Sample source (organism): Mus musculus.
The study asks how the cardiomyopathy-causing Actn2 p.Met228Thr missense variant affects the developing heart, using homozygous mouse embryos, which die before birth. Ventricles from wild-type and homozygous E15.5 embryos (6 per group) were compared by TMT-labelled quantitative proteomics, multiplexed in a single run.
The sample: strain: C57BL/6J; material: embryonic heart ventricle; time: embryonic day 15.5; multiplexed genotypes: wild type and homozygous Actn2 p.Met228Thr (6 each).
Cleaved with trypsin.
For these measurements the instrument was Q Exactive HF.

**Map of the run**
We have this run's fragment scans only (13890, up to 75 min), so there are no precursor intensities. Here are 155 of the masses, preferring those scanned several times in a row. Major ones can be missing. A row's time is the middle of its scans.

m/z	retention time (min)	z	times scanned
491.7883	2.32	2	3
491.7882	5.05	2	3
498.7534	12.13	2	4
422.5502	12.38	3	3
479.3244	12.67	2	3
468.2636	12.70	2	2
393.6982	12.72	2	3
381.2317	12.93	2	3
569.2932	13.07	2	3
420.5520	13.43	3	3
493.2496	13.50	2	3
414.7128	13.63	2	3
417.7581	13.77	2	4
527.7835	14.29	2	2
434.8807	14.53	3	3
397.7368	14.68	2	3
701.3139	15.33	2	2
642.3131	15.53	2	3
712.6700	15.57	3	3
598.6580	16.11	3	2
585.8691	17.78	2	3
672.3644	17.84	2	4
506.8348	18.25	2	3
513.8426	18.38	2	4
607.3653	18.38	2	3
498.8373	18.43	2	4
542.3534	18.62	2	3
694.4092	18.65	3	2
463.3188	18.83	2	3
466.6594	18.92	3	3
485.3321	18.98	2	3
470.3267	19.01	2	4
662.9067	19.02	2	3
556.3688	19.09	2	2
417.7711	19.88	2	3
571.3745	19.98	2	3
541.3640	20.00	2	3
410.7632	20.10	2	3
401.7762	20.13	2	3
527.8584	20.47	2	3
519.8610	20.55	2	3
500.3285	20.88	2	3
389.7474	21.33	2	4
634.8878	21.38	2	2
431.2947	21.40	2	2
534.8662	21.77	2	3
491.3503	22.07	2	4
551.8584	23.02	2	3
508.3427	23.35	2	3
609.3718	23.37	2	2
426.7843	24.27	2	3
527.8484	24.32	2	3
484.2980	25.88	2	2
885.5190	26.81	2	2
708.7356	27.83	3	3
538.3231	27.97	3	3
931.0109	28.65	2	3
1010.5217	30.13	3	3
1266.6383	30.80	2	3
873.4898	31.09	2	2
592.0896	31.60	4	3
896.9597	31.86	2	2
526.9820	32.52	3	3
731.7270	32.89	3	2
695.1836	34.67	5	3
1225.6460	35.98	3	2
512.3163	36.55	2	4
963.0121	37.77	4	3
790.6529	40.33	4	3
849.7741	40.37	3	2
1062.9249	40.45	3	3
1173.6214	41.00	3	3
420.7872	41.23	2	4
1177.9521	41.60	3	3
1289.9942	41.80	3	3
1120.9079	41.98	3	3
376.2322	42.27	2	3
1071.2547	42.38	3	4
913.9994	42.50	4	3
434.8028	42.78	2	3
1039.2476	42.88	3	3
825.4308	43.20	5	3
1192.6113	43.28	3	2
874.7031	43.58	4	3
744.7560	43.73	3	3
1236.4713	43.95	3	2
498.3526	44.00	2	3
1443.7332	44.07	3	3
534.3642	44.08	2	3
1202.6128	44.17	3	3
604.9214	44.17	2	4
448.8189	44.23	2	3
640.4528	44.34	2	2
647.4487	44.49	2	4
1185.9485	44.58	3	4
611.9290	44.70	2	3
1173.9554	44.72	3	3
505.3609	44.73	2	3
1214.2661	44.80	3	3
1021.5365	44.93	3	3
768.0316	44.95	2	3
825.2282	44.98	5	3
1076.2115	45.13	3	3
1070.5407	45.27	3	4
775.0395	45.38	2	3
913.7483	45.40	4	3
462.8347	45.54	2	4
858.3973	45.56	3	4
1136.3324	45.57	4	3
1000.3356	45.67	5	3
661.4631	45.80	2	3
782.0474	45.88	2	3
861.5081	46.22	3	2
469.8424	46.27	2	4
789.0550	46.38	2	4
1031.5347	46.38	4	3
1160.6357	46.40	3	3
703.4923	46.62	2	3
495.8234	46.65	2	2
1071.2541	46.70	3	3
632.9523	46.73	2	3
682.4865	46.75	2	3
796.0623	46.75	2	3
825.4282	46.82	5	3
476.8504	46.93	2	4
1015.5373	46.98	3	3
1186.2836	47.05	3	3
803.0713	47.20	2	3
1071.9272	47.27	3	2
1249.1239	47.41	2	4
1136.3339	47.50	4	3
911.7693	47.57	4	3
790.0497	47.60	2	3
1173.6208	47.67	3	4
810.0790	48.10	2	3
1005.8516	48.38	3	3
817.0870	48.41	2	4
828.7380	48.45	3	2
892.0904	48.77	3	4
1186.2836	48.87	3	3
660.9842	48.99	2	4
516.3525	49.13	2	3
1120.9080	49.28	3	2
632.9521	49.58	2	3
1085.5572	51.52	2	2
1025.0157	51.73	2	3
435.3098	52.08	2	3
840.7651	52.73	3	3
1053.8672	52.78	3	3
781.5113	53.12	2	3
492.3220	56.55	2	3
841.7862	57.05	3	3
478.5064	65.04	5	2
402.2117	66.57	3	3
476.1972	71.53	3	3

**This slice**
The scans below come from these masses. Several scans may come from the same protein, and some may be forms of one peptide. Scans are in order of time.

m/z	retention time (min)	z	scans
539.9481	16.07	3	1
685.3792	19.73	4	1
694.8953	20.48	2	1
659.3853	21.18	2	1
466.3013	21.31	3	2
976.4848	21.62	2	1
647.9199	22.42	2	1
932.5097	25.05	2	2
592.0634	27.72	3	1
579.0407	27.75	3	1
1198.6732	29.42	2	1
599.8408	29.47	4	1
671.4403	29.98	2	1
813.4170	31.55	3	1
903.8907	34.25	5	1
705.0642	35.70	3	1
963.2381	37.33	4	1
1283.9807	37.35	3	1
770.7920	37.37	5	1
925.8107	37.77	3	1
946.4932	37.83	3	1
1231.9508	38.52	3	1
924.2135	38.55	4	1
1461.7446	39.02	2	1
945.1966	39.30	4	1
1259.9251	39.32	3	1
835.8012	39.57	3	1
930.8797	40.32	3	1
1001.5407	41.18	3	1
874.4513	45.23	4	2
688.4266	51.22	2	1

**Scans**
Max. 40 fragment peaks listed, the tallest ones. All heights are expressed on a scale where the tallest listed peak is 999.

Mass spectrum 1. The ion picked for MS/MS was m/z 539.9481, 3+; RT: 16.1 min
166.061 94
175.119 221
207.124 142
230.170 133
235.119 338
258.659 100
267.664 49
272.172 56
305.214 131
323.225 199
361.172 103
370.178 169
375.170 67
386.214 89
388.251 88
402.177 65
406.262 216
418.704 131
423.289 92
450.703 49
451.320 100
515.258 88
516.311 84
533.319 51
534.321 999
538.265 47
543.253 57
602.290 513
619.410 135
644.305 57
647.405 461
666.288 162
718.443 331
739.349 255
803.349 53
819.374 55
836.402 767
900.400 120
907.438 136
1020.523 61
Proposed sequence: (tmtpro)-TQLAPHSEQM(ox)R 0.99
Assignments: 175.119 [y1], 207.124 [internal PH-CO], 235.119 [internal PH], 305.214 [tag ion], 370.178 [y6-CH4SO 2+], 386.214 [y3-CH4SO], 402.177 [y6 2+], 406.262 [b1], 418.704 [y7-CH4SO 2+], 450.703 [y7 2+], 515.258 [y4-CH4SO], 516.311 [b2-H2O], 534.321 [b2], 602.290 [y5-CH4SO], 619.410 [a3], 647.405 [b3], 666.288 [y5], 718.443 [b4], 739.349 [y6-CH4SO], 803.349 [y6], 836.402 [y7-CH4SO], 900.400 [y7], 907.438 [y8-CH4SO], 1020.523 [y9-CH4SO]

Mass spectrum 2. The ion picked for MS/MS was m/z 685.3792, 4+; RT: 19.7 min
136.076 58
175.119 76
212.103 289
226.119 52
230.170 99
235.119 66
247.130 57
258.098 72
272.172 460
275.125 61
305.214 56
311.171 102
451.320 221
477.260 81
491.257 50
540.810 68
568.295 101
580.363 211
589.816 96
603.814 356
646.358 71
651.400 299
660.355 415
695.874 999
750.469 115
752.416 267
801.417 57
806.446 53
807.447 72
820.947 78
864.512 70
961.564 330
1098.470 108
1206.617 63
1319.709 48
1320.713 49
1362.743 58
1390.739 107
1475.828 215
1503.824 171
Proposed sequence: (tmtpro)-RDQNYPGAIAIHHPNVAEK(tmtpro) 0.99
Assignments: 136.076 [imm Y], 212.103 [internal PN], 226.119 [internal PGA], 235.119 [internal HP], 247.130 [internal HH-CO], 275.125 [internal HH], 305.214 [tag ion], 311.171 [internal PNV], 451.320 [y1], 491.257 [b5 2+], 540.810 [y7-H2O 2+], 568.295 [b7 2+], 580.363 [y2], 603.814 [b8 2+], 651.400 [y3], 660.355 [b9 2+], 695.874 [b10 2+], 750.469 [y4], 752.416 [b11 2+], 801.417 [b4-NH3], 820.947 [b12 2+], 864.512 [y5], 961.564 [y6], 1206.617 [b8], 1319.709 [b9], 1320.713 [b9 iso1], 1362.743 [a10], 1390.739 [b10], 1475.828 [a11], 1503.824 [b11]

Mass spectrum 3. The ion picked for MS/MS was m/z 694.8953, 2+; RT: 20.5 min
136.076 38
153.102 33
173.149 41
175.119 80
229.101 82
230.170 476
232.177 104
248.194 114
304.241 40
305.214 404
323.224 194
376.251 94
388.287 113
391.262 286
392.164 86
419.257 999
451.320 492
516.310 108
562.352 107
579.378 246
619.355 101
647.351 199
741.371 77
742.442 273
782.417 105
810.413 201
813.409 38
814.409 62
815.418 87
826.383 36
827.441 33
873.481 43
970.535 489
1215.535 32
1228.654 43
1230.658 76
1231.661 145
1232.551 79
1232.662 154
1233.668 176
Proposed sequence: (tmtpro)-NPAFM(ox)GK(tmtpro) 0.90
Assignments: 305.214 [tag ion], 391.262 [a1], 419.257 [b1], 451.320 [y1], 516.310 [b2], 873.481 [y5], 970.535 [y6]

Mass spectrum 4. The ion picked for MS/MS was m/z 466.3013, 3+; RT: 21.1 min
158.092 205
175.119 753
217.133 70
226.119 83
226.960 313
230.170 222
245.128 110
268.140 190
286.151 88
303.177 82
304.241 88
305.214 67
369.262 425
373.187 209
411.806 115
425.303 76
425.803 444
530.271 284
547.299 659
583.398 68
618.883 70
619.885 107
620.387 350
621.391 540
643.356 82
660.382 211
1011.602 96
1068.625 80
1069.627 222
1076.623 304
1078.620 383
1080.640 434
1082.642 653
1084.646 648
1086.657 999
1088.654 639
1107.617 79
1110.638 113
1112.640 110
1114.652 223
Proposed sequence: (tmtpro)-K(tmtpro)IAAMVR 0.85
Assignments: 158.092 [y1-NH3], 175.119 [y1], 305.214 [tag ion], 369.262 [b1 2+], 425.803 [b2 2+], 530.271 [y5-NH3], 547.299 [y5], 643.356 [y6-NH3], 660.382 [y6]

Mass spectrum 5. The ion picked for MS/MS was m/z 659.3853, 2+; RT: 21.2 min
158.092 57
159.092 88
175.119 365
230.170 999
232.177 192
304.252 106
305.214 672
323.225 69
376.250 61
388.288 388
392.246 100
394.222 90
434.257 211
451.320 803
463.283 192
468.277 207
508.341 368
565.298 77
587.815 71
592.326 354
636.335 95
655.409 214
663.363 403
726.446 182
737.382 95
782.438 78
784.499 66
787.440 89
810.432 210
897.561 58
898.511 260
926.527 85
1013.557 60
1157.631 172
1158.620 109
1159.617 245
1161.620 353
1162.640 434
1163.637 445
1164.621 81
Proposed sequence: (tmtpro)-SAEAFGK(tmtpro) 0.99
Assignments: 305.214 [tag ion], 392.246 [b1], 451.320 [y1], 463.283 [b2], 508.341 [y2], 592.326 [b3], 655.409 [y3], 663.363 [b4], 726.446 [y4], 782.438 [a5], 810.432 [b5], 926.527 [y6]

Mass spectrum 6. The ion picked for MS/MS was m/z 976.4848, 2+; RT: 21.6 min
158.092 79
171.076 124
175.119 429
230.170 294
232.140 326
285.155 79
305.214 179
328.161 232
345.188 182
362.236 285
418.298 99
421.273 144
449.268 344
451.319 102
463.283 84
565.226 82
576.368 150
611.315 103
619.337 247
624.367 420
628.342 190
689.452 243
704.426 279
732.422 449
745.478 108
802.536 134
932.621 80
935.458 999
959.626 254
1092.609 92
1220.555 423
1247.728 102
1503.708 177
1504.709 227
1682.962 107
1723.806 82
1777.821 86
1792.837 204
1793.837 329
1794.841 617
Proposed sequence: (tmtpro)-GSP(ox)GIP(ox)GDSGYP(ox)GLP(ox)GR 0.75
Assignments: 158.092 [y1-NH3], 171.076 [internal P(ox)G], 175.119 [y1], 232.140 [y2], 305.214 [tag ion], 328.161 [y3-NH3], 345.188 [y3], 362.236 [b1], 421.273 [a2], 449.268 [b2], 611.315 [y6-NH3], 619.337 [b4], 628.342 [y6], 704.426 [a5], 732.422 [b5], 935.458 [y9], 1220.555 [y12], 1503.708 [y15], 1504.709 [y15 iso1]

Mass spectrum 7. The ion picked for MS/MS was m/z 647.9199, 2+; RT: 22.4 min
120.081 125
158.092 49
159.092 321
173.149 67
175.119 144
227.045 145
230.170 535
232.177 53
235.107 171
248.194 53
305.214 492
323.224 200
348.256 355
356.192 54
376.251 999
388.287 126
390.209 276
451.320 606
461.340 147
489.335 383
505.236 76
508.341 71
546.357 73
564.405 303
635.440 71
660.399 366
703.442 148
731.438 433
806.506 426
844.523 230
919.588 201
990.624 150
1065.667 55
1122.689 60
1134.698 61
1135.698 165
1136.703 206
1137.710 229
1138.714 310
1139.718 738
Proposed sequence: (tmtpro)-AIGNALK(tmtpro) 0.99
Assignments: 305.214 [tag ion], 348.256 [a1], 356.192 [internal IGNA], 376.251 [b1], 451.320 [y1], 461.340 [a2], 489.335 [b2], 546.357 [b3], 564.405 [y2], 635.440 [y3], 660.399 [b4], 703.442 [a5], 731.438 [b5], 806.506 [y5], 844.523 [b6], 919.588 [y6]

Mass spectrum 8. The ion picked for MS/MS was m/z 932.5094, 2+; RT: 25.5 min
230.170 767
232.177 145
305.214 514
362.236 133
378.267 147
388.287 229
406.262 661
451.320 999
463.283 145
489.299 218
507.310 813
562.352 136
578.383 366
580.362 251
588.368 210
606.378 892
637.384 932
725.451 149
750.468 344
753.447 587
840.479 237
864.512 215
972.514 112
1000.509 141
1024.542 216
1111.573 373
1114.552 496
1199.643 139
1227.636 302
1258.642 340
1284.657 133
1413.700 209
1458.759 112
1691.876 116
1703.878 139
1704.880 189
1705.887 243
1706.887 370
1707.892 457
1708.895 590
Proposed sequence: (tmtpro)-TTVFSC(cam)NLGEK(tmtpro) 0.99
Assignments: 305.214 [tag ion], 378.267 [a1], 406.262 [b1], 451.320 [y1], 489.299 [b2-H2O], 507.310 [b2], 562.352 [y2-H2O], 578.383 [a3], 580.362 [y2], 588.368 [b3-H2O], 606.378 [b3], 637.384 [y3], 725.451 [a4], 750.468 [y4], 753.447 [b4], 840.479 [b5], 864.512 [y5], 972.514 [a6], 1000.509 [b6], 1024.542 [y6], 1111.573 [y7], 1114.552 [b7], 1199.643 [a8], 1227.636 [b8], 1258.642 [y8], 1284.657 [b9], 1413.700 [b10], 1458.759 [y10]

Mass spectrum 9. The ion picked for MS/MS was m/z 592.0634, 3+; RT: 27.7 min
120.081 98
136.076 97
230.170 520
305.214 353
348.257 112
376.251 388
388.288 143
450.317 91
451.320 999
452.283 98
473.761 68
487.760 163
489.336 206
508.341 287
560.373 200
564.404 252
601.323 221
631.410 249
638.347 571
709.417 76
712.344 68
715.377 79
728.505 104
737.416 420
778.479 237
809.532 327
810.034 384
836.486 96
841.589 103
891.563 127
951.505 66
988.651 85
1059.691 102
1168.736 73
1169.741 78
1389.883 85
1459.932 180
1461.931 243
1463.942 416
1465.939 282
Proposed sequence: (tmtpro)-ALAAFLK(tmtpro)K(tmtpro) 0.99
Assignments: 120.081 [imm F], 305.214 [tag ion], 348.257 [a1], 376.251 [b1], 451.320 [y1], 489.336 [b2], 560.373 [b3], 631.410 [b4], 778.479 [b5], 891.563 [b6]

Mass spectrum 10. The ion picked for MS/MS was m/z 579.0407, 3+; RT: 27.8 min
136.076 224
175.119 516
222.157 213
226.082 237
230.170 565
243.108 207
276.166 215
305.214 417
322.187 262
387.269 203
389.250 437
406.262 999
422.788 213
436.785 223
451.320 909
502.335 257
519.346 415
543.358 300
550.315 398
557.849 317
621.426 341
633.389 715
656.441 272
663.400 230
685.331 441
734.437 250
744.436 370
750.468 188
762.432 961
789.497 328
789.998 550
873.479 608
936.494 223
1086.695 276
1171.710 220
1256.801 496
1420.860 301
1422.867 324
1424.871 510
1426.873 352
Proposed sequence: (tmtpro)-RVLQALEGLK(tmtpro) 0.99
Assignments: 305.214 [tag ion], 436.785 [b5 2+], 451.320 [y1], 543.358 [b2-NH3], 557.849 [b7 2+], 621.426 [y3], 656.441 [b3-NH3], 750.468 [y4], 1171.710 [b8], 1256.801 [y9-H2O]

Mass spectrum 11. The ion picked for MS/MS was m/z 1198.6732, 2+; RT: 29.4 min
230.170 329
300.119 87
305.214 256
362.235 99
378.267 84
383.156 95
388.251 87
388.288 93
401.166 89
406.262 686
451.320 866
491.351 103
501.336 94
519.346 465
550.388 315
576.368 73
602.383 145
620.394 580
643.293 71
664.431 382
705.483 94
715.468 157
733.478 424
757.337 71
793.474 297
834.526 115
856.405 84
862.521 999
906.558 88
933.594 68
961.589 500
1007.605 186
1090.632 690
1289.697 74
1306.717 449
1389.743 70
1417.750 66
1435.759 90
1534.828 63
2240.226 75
Proposed sequence: (tmtpro)-TITLEVEPSDTIENVK(tmtpro) 0.99
Assignments: 300.119 [internal PSD], 305.214 [tag ion], 378.267 [a1], 401.166 [internal PSDT], 406.262 [b1], 451.320 [y1], 491.351 [a2], 501.336 [b2-H2O], 519.346 [b2], 550.388 [y2], 602.383 [b3-H2O], 620.394 [b3], 643.293 [internal PSDTIE], 664.431 [y3], 705.483 [a4], 715.468 [b4-H2O], 733.478 [b4], 793.474 [y4], 834.526 [a5], 862.521 [b5], 906.558 [y5], 933.594 [a6], 961.589 [b6], 1007.605 [y6], 1090.632 [b7], 1289.697 [y9-NH3], 1306.717 [y9], 1389.743 [b10], 1417.750 [y10-H2O], 1435.759 [y10], 1534.828 [y11]

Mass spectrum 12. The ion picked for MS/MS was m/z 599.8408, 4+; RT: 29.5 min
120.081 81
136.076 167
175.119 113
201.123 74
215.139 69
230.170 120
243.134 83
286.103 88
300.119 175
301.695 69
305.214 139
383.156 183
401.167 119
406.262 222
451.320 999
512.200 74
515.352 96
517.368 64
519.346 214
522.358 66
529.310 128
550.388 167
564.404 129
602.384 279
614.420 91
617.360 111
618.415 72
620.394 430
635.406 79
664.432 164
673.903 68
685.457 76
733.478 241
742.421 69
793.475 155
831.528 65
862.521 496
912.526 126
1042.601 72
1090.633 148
Same neutral mass as scan 11, at another charge and at about the same time. Shared peaks include scan 11's b3, b4, b5, b7, y1, y2, y3 and y4.
Proposed sequence: (tmtpro)-TITLEVEPSDTIENVK(tmtpro) 0.99
Assignments: 215.139 [internal IT], 243.134 [internal LE], 300.119 [internal PSD], 305.214 [tag ion], 401.167 [internal PSDT], 406.262 [b1], 451.320 [y1], 519.346 [b2], 550.388 [y2], 602.384 [b3-H2O], 620.394 [b3], 664.432 [y3], 733.478 [b4], 793.475 [y4], 862.521 [b5], 1090.633 [b7]

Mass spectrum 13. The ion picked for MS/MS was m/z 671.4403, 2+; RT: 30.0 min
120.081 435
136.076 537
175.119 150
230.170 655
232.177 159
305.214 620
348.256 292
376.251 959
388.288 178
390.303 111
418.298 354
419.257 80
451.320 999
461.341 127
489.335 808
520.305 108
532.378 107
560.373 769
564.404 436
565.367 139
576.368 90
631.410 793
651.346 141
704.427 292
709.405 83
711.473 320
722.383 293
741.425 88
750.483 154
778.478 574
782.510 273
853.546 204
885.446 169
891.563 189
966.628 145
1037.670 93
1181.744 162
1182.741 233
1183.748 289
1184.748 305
Against scan 9, this peptide measures about 432.30 Da lighter. Shared peaks include scan 9's b1, b2, b3, b4, b5, b6 and y1.
Proposed sequence: (tmtpro)-ALAAFLK(tmtpro) 0.99
Assignments: 120.081 [imm F], 305.214 [tag ion], 348.256 [a1], 376.251 [b1], 451.320 [y1], 461.341 [a2], 489.335 [b2], 532.378 [a3], 560.373 [b3], 564.404 [y2], 631.410 [b4], 711.473 [y3], 750.483 [a5], 778.478 [b5], 782.510 [y4], 853.546 [y5], 891.563 [b6], 966.628 [y6]

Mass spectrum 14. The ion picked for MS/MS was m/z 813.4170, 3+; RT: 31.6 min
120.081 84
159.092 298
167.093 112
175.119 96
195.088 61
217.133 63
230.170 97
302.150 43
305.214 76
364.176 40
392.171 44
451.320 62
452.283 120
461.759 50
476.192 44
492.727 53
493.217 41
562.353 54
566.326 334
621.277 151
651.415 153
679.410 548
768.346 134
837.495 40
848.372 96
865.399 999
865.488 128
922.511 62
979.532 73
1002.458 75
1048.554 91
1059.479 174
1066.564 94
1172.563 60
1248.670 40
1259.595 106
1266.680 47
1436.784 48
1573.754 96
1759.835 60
Proposed sequence: (tmtpro)-FNIWGGSLSLGHPFGATGC(cam)R 0.99
Assignments: 120.081 [imm F], 159.092 [imm W], 167.093 [internal GH-CO], 175.119 [y1], 195.088 [internal GH], 302.150 [internal PFG], 305.214 [tag ion], 392.171 [y3], 452.283 [b1], 476.192 [y4-NH3], 492.727 [y9-H2O 2+], 493.217 [y4], 566.326 [b2], 621.277 [y6], 651.415 [a3], 679.410 [b3], 768.346 [y7], 837.495 [a4], 848.372 [y8-NH3], 865.399 [y8], 865.488 [b4], 922.511 [b5], 979.532 [b6], 1002.458 [y9], 1048.554 [b7-H2O], 1059.479 [y10], 1066.564 [b7], 1172.563 [y11], 1248.670 [b9-H2O], 1259.595 [y12], 1266.680 [b9], 1436.784 [b11], 1573.754 [y16], 1759.835 [y17]

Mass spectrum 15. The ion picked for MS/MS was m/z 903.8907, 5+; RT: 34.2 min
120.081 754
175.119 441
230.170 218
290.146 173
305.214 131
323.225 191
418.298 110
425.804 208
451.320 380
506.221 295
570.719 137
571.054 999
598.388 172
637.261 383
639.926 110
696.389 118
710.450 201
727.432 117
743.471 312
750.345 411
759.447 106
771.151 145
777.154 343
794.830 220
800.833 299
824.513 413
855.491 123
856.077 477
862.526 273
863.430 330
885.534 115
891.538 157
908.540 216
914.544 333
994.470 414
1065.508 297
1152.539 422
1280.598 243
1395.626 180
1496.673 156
Proposed sequence: (tmtpro)-LK(tmtpro)PAFIK(tmtpro)PYGTVTAANSSFLTDGASAMLIMSEDR 0.99
Assignments: 120.081 [imm F], 175.119 [y1], 290.146 [y2], 305.214 [tag ion], 418.298 [b1], 425.804 [b2 2+], 506.221 [y4], 571.054 [b7 3+], 637.261 [y5], 639.926 [b6 2+], 710.450 [b11 3+], 743.471 [b12 3+], 750.345 [y6], 777.154 [b13 3+], 800.833 [b14 3+], 824.513 [b15 3+], 856.077 [b7 2+], 862.526 [b16 3+], 863.430 [y7], 891.538 [b17 3+], 994.470 [y8], 1065.508 [y9], 1152.539 [y10], 1280.598 [y12], 1395.626 [y13], 1496.673 [y14]

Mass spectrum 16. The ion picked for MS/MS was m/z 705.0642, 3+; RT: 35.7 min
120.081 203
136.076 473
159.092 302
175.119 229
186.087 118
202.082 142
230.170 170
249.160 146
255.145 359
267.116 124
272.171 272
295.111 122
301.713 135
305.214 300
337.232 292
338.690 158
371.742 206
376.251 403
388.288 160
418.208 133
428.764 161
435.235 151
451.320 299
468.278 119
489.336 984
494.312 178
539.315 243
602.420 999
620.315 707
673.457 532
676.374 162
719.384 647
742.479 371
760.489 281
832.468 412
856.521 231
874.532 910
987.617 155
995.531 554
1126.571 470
Proposed sequence: (tmtpro)-AIIASNIMYIVGQYPR 0.99
Assignments: 136.076 [imm Y], 175.119 [y1], 186.087 [internal GQ], 202.082 [internal SN], 255.145 [y2-NH3], 267.116 [internal MY-CO], 272.171 [y2], 295.111 [internal MY], 305.214 [tag ion], 376.251 [b1], 418.208 [y3-NH3], 435.235 [y3], 489.336 [b2], 602.420 [b3], 620.315 [y5], 673.457 [b4], 719.384 [y6], 742.479 [b5-H2O], 760.489 [b5], 832.468 [y7], 856.521 [b6-H2O], 874.532 [b6], 987.617 [b7], 995.531 [y8], 1126.571 [y9]

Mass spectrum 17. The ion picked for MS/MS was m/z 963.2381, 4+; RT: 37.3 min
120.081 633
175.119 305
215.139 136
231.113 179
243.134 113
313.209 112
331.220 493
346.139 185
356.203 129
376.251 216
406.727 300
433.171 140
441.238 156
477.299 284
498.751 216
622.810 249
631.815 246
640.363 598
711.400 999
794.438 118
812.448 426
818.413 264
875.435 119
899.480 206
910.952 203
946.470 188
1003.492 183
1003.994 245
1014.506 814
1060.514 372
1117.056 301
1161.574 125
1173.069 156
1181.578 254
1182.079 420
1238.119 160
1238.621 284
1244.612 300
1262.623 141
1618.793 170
Proposed sequence: (tmtpro)-ATYATSDFTLLELNNAANPAFNLFWAGWDRR 0.99
Assignments: 120.081 [imm F], 175.119 [y1], 215.139 [internal TL], 243.134 [internal LE], 313.209 [y2-H2O], 331.220 [y2], 376.251 [b1], 477.299 [b2], 640.363 [b3], 711.400 [b4], 794.438 [b5-H2O], 812.448 [b5], 818.413 [y13 2+], 875.435 [y14 2+], 899.480 [b6], 910.952 [y15 2+], 946.470 [y7], 1003.492 [y17 2+], 1003.994 [y17 2+ iso1], 1014.506 [b7], 1060.514 [y18 2+], 1117.056 [y19 2+], 1161.574 [b8], 1173.069 [y20-NH3 2+], 1181.578 [y20 2+], 1182.079 [y20 2+ iso1], 1238.119 [y21 2+], 1238.621 [y21 2+ iso1], 1244.612 [b9-H2O], 1262.623 [b9], 1618.793 [y13-NH3]

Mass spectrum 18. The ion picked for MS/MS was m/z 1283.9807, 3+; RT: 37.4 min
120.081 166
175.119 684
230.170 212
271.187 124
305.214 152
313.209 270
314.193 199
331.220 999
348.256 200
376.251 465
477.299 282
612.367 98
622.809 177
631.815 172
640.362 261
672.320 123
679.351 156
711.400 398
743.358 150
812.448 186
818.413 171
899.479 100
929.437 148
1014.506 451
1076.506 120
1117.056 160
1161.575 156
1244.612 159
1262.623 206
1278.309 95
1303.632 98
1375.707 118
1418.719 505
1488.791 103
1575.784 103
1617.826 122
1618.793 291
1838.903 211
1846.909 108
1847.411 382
Same neutral mass as scan 17, at another charge and at about the same time. The peaks in common include that scan's b6, b7, b8, b9, y1, y2, y13 2+ and y19 2+.
Proposed sequence: (tmtpro)-ATYATSDFTLLELNNAANPAFNLFWAGWDRR 0.99
Assignments: 120.081 [imm F], 175.119 [y1], 305.214 [tag ion], 313.209 [y2-H2O], 314.193 [y2-NH3], 331.220 [y2], 348.256 [a1], 376.251 [b1], 477.299 [b2], 612.367 [a3], 640.362 [b3], 672.320 [y5-NH3], 711.400 [b4], 743.358 [y6-NH3], 812.448 [b5], 818.413 [y13 2+], 899.479 [b6], 929.437 [y7-NH3], 1014.506 [b7], 1076.506 [y8-NH3], 1117.056 [y19 2+], 1161.575 [b8], 1244.612 [b9-H2O], 1262.623 [b9], 1278.309 [precursor-NH3 3+], 1303.632 [y10-NH3], 1375.707 [b10], 1418.719 [y24 2+], 1488.791 [b11], 1617.826 [b12], 1618.793 [y13-NH3]

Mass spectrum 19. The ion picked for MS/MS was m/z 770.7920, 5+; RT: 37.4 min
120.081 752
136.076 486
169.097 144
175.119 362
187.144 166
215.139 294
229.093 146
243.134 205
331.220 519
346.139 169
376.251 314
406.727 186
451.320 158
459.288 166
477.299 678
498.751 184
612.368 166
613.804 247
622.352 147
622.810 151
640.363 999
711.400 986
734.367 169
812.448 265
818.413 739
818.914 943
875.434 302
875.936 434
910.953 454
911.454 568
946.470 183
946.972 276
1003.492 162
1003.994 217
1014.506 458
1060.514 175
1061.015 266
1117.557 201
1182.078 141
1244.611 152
The same neutral mass as scan 17, at another charge and at about the same time. Recurring here: that scan's y1, y2, y7, y13 2+, y14 2+, y15 2+, y17 2+ and y18 2+.
Proposed sequence: (tmtpro)-ATYATSDFTLLELNNAANPAFNLFWAGWDRR 0.99
Assignments: 120.081 [imm F], 136.076 [imm Y], 169.097 [internal PA], 175.119 [y1], 187.144 [internal TL-CO], 215.139 [internal TL], 229.093 [internal NN], 243.134 [internal LE], 331.220 [y2], 376.251 [b1], 459.288 [b2-H2O], 477.299 [b2], 612.368 [a3], 622.352 [b3-H2O], 640.363 [b3], 711.400 [b4], 734.367 [y11 2+], 812.448 [b5], 818.413 [y13 2+], 818.914 [y13 2+ iso1], 875.434 [y14 2+], 875.936 [y14 2+ iso1], 910.953 [y15 2+], 911.454 [y15 2+ iso1], 946.470 [y7], 1003.492 [y17 2+], 1003.994 [y17 2+ iso1], 1014.506 [b7], 1060.514 [y18 2+], 1061.015 [y18 2+ iso1], 1244.611 [b9-H2O]

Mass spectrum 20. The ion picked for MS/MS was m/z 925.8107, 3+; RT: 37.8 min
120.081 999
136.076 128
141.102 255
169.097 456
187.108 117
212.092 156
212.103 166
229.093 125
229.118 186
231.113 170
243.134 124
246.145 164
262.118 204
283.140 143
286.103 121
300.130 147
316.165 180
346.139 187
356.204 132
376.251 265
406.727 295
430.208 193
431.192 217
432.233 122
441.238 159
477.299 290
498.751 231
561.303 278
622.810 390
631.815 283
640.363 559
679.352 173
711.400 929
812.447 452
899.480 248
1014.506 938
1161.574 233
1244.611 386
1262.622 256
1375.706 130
Relative to scan 18, the neutral mass is about 1074.51 Da lighter. Shared peaks include that scan's b3, b4, b5, b6, b7, b8, b9 and b10.
Proposed sequence: (tmtpro)-ATYATSDFTLLELNNAANPAFNL 0.99
Assignments: 120.081 [imm F], 136.076 [imm Y], 141.102 [internal PA-CO], 169.097 [internal PA], 212.103 [internal NP], 229.093 [internal NN], 229.118 [y2-NH3], 243.134 [internal LE], 246.145 [y2], 262.118 [internal FN], 283.140 [internal ANP], 300.130 [internal NNA], 316.165 [internal PAF], 376.251 [b1], 430.208 [internal NPAF], 477.299 [b2], 561.303 [y5], 640.363 [b3], 711.400 [b4], 812.447 [b5], 899.480 [b6], 1014.506 [b7], 1161.574 [b8], 1244.611 [b9-H2O], 1262.622 [b9], 1375.706 [b10]

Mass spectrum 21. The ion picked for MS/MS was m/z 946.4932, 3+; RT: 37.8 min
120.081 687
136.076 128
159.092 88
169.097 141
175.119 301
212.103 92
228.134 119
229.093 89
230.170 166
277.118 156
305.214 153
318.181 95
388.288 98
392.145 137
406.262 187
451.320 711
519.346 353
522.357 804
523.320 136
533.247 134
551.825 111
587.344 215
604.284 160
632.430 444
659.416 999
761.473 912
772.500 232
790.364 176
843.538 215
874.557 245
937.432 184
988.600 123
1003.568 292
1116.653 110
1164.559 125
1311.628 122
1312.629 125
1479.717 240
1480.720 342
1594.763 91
Proposed sequence: (tmtpro)-TLLELNNAANPAFNLFWAGWDR 0.99
Assignments: 120.081 [imm F], 159.092 [imm W], 169.097 [internal PA], 175.119 [y1], 212.103 [internal NP], 228.134 [internal LN], 229.093 [internal NN], 305.214 [tag ion], 406.262 [b1], 519.346 [b2], 533.247 [y4], 604.284 [y5], 632.430 [b3], 761.473 [b4], 790.364 [y6], 874.557 [b5], 937.432 [y7], 988.600 [b6], 1164.559 [y9], 1311.628 [y10], 1312.629 [y10 iso1], 1479.717 [y12], 1480.720 [y12 iso1]

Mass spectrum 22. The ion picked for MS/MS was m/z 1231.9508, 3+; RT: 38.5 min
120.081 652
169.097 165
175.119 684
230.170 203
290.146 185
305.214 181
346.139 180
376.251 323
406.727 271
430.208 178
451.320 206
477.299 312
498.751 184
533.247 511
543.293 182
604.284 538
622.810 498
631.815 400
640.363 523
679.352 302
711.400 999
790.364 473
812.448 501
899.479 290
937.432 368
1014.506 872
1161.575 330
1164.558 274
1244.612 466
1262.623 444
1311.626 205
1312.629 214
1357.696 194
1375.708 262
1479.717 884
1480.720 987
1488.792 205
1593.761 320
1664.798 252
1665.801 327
Against scan 18, the neutral mass is about 156.09 Da lighter. Recurring here: that scan's b5, b6, b7, b8, b9, b10, b11 and y1.
Proposed sequence: (tmtpro)-ATYATSDFTLLELNNAANPAFNLFWAGWDR 0.99
Assignments: 120.081 [imm F], 169.097 [internal PA], 175.119 [y1], 290.146 [y2], 305.214 [tag ion], 376.251 [b1], 430.208 [internal NPAF], 477.299 [b2], 533.247 [y4], 543.293 [internal PAFNL], 604.284 [y5], 640.363 [b3], 711.400 [b4], 790.364 [y6], 812.448 [b5], 899.479 [b6], 937.432 [y7], 1014.506 [b7], 1161.575 [b8], 1164.558 [y9], 1244.612 [b9-H2O], 1262.623 [b9], 1311.626 [y10], 1312.629 [y10 iso1], 1357.696 [b10-H2O], 1375.708 [b10], 1479.717 [y12], 1480.720 [y12 iso1], 1488.792 [b11], 1593.761 [y13], 1664.798 [y14], 1665.801 [y14 iso1]

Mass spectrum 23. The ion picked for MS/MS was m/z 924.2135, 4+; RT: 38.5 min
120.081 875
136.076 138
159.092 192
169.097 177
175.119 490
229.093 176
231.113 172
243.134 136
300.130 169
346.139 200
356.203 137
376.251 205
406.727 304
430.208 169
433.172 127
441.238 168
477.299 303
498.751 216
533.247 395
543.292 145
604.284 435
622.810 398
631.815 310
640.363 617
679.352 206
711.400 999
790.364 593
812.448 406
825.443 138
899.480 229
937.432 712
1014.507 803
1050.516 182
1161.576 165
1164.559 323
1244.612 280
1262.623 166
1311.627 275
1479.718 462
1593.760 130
The same neutral mass as scan 22, at another charge and at about the same time. The peaks in common include that scan's y4, y5, y6, y7, y9, y10, y12 and y13.
Proposed sequence: (tmtpro)-ATYATSDFTLLELNNAANPAFNLFWAGWDR 0.99
Assignments: 120.081 [imm F], 136.076 [imm Y], 159.092 [imm W], 169.097 [internal PA], 175.119 [y1], 229.093 [internal NN], 243.134 [internal LE], 300.130 [internal NNA], 376.251 [b1], 430.208 [internal NPAF], 477.299 [b2], 533.247 [y4], 543.292 [internal PAFNL], 604.284 [y5], 640.363 [b3], 711.400 [b4], 790.364 [y6], 812.448 [b5], 899.480 [b6], 937.432 [y7], 1014.507 [b7], 1050.516 [y8], 1161.576 [b8], 1164.559 [y9], 1244.612 [b9-H2O], 1262.623 [b9], 1311.627 [y10], 1479.718 [y12], 1593.760 [y13]

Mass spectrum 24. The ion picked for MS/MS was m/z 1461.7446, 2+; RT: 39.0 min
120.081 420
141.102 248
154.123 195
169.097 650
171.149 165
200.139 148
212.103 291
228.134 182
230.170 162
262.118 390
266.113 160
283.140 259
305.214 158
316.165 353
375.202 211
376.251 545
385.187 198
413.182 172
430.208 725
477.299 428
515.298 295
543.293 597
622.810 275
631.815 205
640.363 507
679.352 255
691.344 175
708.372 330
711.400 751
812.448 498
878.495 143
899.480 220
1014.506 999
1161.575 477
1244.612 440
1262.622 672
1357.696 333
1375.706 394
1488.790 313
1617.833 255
Against scan 20, this peptide measures about 147.06 Da heavier. Recurring here: that scan's b3, b4, b5, b6, b7, b8, b9 and b10. Shifted by that mass: scan 20's y5 to 708.372 (y6 here).
Proposed sequence: (tmtpro)-ATYATSDFTLLELNNAANPAFNLF 0.99
Assignments: 120.081 [imm F], 141.102 [internal PA-CO], 169.097 [internal PA], 200.139 [internal LN-CO], 212.103 [internal NP], 228.134 [internal LN], 262.118 [internal FN], 283.140 [internal ANP], 305.214 [tag ion], 316.165 [internal PAF], 375.202 [y3-H2O], 376.251 [b1], 430.208 [internal NPAF], 477.299 [b2], 543.293 [internal PAFNL], 640.363 [b3], 691.344 [y6-NH3], 708.372 [y6], 711.400 [b4], 812.448 [b5], 899.480 [b6], 1014.506 [b7], 1161.575 [b8], 1244.612 [b9-H2O], 1262.622 [b9], 1357.696 [b10-H2O], 1375.706 [b10], 1488.790 [b11], 1617.833 [b12]

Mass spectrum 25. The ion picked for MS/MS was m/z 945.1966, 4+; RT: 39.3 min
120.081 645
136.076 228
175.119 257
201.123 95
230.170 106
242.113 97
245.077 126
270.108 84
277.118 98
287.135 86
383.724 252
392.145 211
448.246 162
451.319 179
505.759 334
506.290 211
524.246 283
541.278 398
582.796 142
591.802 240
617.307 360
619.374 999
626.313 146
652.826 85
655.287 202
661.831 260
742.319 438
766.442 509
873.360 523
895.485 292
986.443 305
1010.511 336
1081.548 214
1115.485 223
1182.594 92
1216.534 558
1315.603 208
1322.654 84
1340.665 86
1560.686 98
Proposed sequence: (tmtpro)-SNLFEDATSALVTGQSYENMVTEIMSMGYER 0.99
Assignments: 120.081 [imm F], 136.076 [imm Y], 175.119 [y1], 201.123 [internal VT], 245.077 [internal ED], 277.118 [internal FE], 287.135 [y2-NH3], 392.145 [internal FED], 506.290 [b2], 524.246 [y4], 619.374 [b3], 655.287 [y5], 742.319 [y6], 766.442 [b4], 873.360 [y7], 895.485 [b5], 986.443 [y8], 1010.511 [b6], 1081.548 [b7], 1115.485 [y9], 1182.594 [b8], 1216.534 [y10], 1315.603 [y11], 1322.654 [b10-H2O], 1340.665 [b10], 1560.686 [y13]

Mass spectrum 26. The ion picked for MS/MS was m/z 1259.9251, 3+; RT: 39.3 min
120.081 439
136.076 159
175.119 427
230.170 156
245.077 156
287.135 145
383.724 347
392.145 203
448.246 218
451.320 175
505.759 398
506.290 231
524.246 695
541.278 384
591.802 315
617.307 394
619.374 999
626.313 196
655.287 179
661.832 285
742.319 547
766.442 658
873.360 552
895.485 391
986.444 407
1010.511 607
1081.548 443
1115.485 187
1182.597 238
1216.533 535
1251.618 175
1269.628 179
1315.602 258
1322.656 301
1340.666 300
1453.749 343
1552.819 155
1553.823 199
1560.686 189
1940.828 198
The same neutral mass as scan 25, in a different charge state and at about the same time. Recurring here: that scan's y5, y6, y7, y8, y9, y10, y11 and y13.
Proposed sequence: (tmtpro)-SNLFEDATSALVTGQSYENMVTEIMSMGYER 0.99
Assignments: 120.081 [imm F], 136.076 [imm Y], 175.119 [y1], 245.077 [internal ED], 287.135 [y2-NH3], 392.145 [internal FED], 506.290 [b2], 524.246 [y4], 619.374 [b3], 655.287 [y5], 742.319 [y6], 766.442 [b4], 873.360 [y7], 895.485 [b5], 986.444 [y8], 1010.511 [b6], 1081.548 [b7], 1115.485 [y9], 1182.597 [b8], 1216.533 [y10], 1251.618 [b9-H2O], 1269.628 [b9], 1315.602 [y11], 1322.656 [b10-H2O], 1340.666 [b10], 1453.749 [b11], 1552.819 [b12], 1553.823 [b12 iso1], 1560.686 [y13]

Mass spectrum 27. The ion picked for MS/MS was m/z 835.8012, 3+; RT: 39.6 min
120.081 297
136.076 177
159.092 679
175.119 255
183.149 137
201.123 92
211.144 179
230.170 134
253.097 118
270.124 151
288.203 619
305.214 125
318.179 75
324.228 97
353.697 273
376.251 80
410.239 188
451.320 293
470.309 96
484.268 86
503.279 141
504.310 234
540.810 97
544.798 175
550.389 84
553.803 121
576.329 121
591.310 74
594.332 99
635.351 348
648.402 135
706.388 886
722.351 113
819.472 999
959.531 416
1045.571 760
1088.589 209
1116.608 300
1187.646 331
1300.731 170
Proposed sequence: (tmtpro)-AQMALWTVLAAPLLMSTDLR 0.99
Assignments: 159.092 [imm W], 175.119 [y1], 183.149 [internal PL-CO], 201.123 [internal TV], 211.144 [internal PL], 288.203 [y2], 305.214 [tag ion], 324.228 [internal PLL], 376.251 [b1], 504.310 [b2], 591.310 [y5], 594.332 [y11 2+], 635.351 [b3], 706.388 [b4], 722.351 [y6], 819.472 [b5], 1045.571 [y9], 1088.589 [b7-H2O], 1116.608 [y10], 1187.646 [y11], 1300.731 [y12]

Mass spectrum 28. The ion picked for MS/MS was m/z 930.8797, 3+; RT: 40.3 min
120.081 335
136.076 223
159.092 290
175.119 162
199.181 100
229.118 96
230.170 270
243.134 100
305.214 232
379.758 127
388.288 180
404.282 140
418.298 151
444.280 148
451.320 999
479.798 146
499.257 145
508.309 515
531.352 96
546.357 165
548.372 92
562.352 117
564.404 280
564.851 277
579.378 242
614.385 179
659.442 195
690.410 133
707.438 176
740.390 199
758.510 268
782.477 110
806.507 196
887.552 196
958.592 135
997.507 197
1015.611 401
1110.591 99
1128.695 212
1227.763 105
Proposed sequence: (tmtpro)-LQLVEAGLVEC(cam)LLEIVQQK(tmtpro) 0.99
Assignments: 229.118 [internal VE], 243.134 [internal LE], 305.214 [tag ion], 418.298 [b1], 451.320 [y1], 546.357 [b2], 562.352 [y2-NH3], 579.378 [y2], 659.442 [b3], 690.410 [y3-NH3], 707.438 [y3], 758.510 [b4], 806.507 [y4], 887.552 [b5], 958.592 [b6], 1015.611 [b7], 1128.695 [b8], 1227.763 [b9]
Probable co-eluting peptide: (tmtpro)-GYTNWAIGLSVADLIESMLK(tmtpro) [z=3] - 564.404 [y2], 740.390 [b4], 782.477 [y4], 997.507 [b6], 1110.591 [b7]

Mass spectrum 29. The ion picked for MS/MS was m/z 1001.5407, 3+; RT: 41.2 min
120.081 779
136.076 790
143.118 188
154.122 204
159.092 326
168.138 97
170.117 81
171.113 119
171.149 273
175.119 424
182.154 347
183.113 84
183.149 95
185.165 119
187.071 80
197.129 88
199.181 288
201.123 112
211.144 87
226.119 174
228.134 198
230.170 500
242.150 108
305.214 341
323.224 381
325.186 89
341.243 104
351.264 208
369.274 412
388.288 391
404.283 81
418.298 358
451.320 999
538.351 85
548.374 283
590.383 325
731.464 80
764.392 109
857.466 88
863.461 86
Proposed sequence: unassigned

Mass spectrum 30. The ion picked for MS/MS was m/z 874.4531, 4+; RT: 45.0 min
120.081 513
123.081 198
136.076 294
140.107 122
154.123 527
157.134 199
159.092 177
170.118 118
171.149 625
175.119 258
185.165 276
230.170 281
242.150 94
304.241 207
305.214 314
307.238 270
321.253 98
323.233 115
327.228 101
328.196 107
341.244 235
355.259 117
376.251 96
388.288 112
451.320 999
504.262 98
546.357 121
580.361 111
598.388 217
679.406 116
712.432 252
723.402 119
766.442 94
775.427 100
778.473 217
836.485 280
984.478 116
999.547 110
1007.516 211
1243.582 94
Proposed sequence: (tmtpro)-AGLTMNDIDAFEFHEAFSGQILANFK(tmtpro) 0.90
Assignments: 120.081 [imm F], 305.214 [tag ion], 376.251 [b1], 451.320 [y1], 546.357 [b3], 598.388 [y2], 712.432 [y3], 766.442 [y4-NH3], 1007.516 [b7], 1243.582 [b20 2+]

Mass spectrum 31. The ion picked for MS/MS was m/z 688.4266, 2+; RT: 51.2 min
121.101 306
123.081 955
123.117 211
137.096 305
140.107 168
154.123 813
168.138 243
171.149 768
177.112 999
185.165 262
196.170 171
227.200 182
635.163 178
Proposed sequence: unknown

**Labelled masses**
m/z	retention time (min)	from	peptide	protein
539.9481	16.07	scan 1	(tmtpro)-TQLAPHSEQM(ox)R	Apoa1
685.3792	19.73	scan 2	(tmtpro)-RDQNYPGAIAIHHPNVAEK(tmtpro)	Protease 1 (P15636) of Achromobacter lyticus, a contaminant
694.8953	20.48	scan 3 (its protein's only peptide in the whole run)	(tmtpro)-NPAFM(ox)GK(tmtpro)	Cdkal1 (rests on one peptide)
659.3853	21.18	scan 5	(tmtpro)-SAEAFGK(tmtpro)	Trim28
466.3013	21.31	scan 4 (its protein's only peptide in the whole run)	(tmtpro)-K(tmtpro)IAAMVR	Dnah11 (rests on one peptide)
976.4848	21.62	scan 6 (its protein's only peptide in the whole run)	(tmtpro)-GSP(ox)GIP(ox)GDSGYP(ox)GLP(ox)GR (uncertain)	Col4a1, if the peptide is right (rests on one peptide)
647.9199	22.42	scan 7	(tmtpro)-AIGNALK(tmtpro)	Atp5pd
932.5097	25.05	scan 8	(tmtpro)-TTVFSC(cam)NLGEK(tmtpro)	Fabp5
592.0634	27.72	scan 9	(tmtpro)-ALAAFLK(tmtpro)K(tmtpro)	Rps19
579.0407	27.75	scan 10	(tmtpro)-RVLQALEGLK(tmtpro)	Rps19
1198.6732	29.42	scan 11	(tmtpro)-TITLEVEPSDTIENVK(tmtpro)	Rps27a (or a close relative)
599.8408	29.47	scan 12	(tmtpro)-TITLEVEPSDTIENVK(tmtpro)	Rps27a (or a close relative)
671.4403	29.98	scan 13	(tmtpro)-ALAAFLK(tmtpro)	Rps19
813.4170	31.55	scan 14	(tmtpro)-FNIWGGSLSLGHPFGATGC(cam)R	Hadhb
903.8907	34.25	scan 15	(tmtpro)-LK(tmtpro)PAFIK(tmtpro)PYGTVTAANSSFLTDGASAMLIMSEDR	Hadhb
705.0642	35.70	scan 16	(tmtpro)-AIIASNIMYIVGQYPR	Xpo1
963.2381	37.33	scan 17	(tmtpro)-ATYATSDFTLLELNNAANPAFNLFWAGWDRR	Protease 1 (P15636) of Achromobacter lyticus, a contaminant
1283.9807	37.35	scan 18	(tmtpro)-ATYATSDFTLLELNNAANPAFNLFWAGWDRR	Protease 1 (P15636) of Achromobacter lyticus, a contaminant
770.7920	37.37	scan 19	(tmtpro)-ATYATSDFTLLELNNAANPAFNLFWAGWDRR	Protease 1 (P15636) of Achromobacter lyticus, a contaminant
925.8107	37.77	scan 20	(tmtpro)-ATYATSDFTLLELNNAANPAFNL	Protease 1 (P15636) of Achromobacter lyticus, a contaminant
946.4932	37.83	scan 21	(tmtpro)-TLLELNNAANPAFNLFWAGWDR	Protease 1 (P15636) of Achromobacter lyticus, a contaminant
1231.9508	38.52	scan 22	(tmtpro)-ATYATSDFTLLELNNAANPAFNLFWAGWDR	Protease 1 (P15636) of Achromobacter lyticus, a contaminant
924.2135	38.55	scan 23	(tmtpro)-ATYATSDFTLLELNNAANPAFNLFWAGWDR	Protease 1 (P15636) of Achromobacter lyticus, a contaminant
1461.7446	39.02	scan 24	(tmtpro)-ATYATSDFTLLELNNAANPAFNLF	Protease 1 (P15636) of Achromobacter lyticus, a contaminant
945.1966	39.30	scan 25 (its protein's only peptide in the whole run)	(tmtpro)-SNLFEDATSALVTGQSYENMVTEIMSMGYER	Rad23b (rests on one peptide)
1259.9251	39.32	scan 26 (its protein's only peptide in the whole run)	(tmtpro)-SNLFEDATSALVTGQSYENMVTEIMSMGYER	Rad23b (rests on one peptide)
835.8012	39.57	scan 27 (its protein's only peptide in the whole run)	(tmtpro)-AQMALWTVLAAPLLMSTDLR	Naga (rests on one peptide)
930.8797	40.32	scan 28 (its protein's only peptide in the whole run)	(tmtpro)-LQLVEAGLVEC(cam)LLEIVQQK(tmtpro)	Rap1gds1 (rests on one peptide)
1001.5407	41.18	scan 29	unknown	-
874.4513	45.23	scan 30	(tmtpro)-AGLTMNDIDAFEFHEAFSGQILANFK(tmtpro)	Hadhb
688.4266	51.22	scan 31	unknown	-

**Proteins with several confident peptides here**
- Scans 2, 17, 18, 19, 20, 21, 22, 23 and 24: 6 peptides of Protease 1 (P15636, Achromobacter lyticus), a common contaminant. These scans cover residues 312-360 of its 653 residues.
- Scans 9, 10 and 13: 3 peptides of Small ribosomal subunit protein eS19 (Rps19, Q9CZX8). These scans cover residues 17-24 and 102-111 of its 145 residues.
- Scans 14, 15 and 30: 3 peptides of Trifunctional enzyme subunit beta, mitochondrial (Hadhb, Q99JY0). These scans cover residues 293-326, 367-392 and 418-437 of its 475 residues.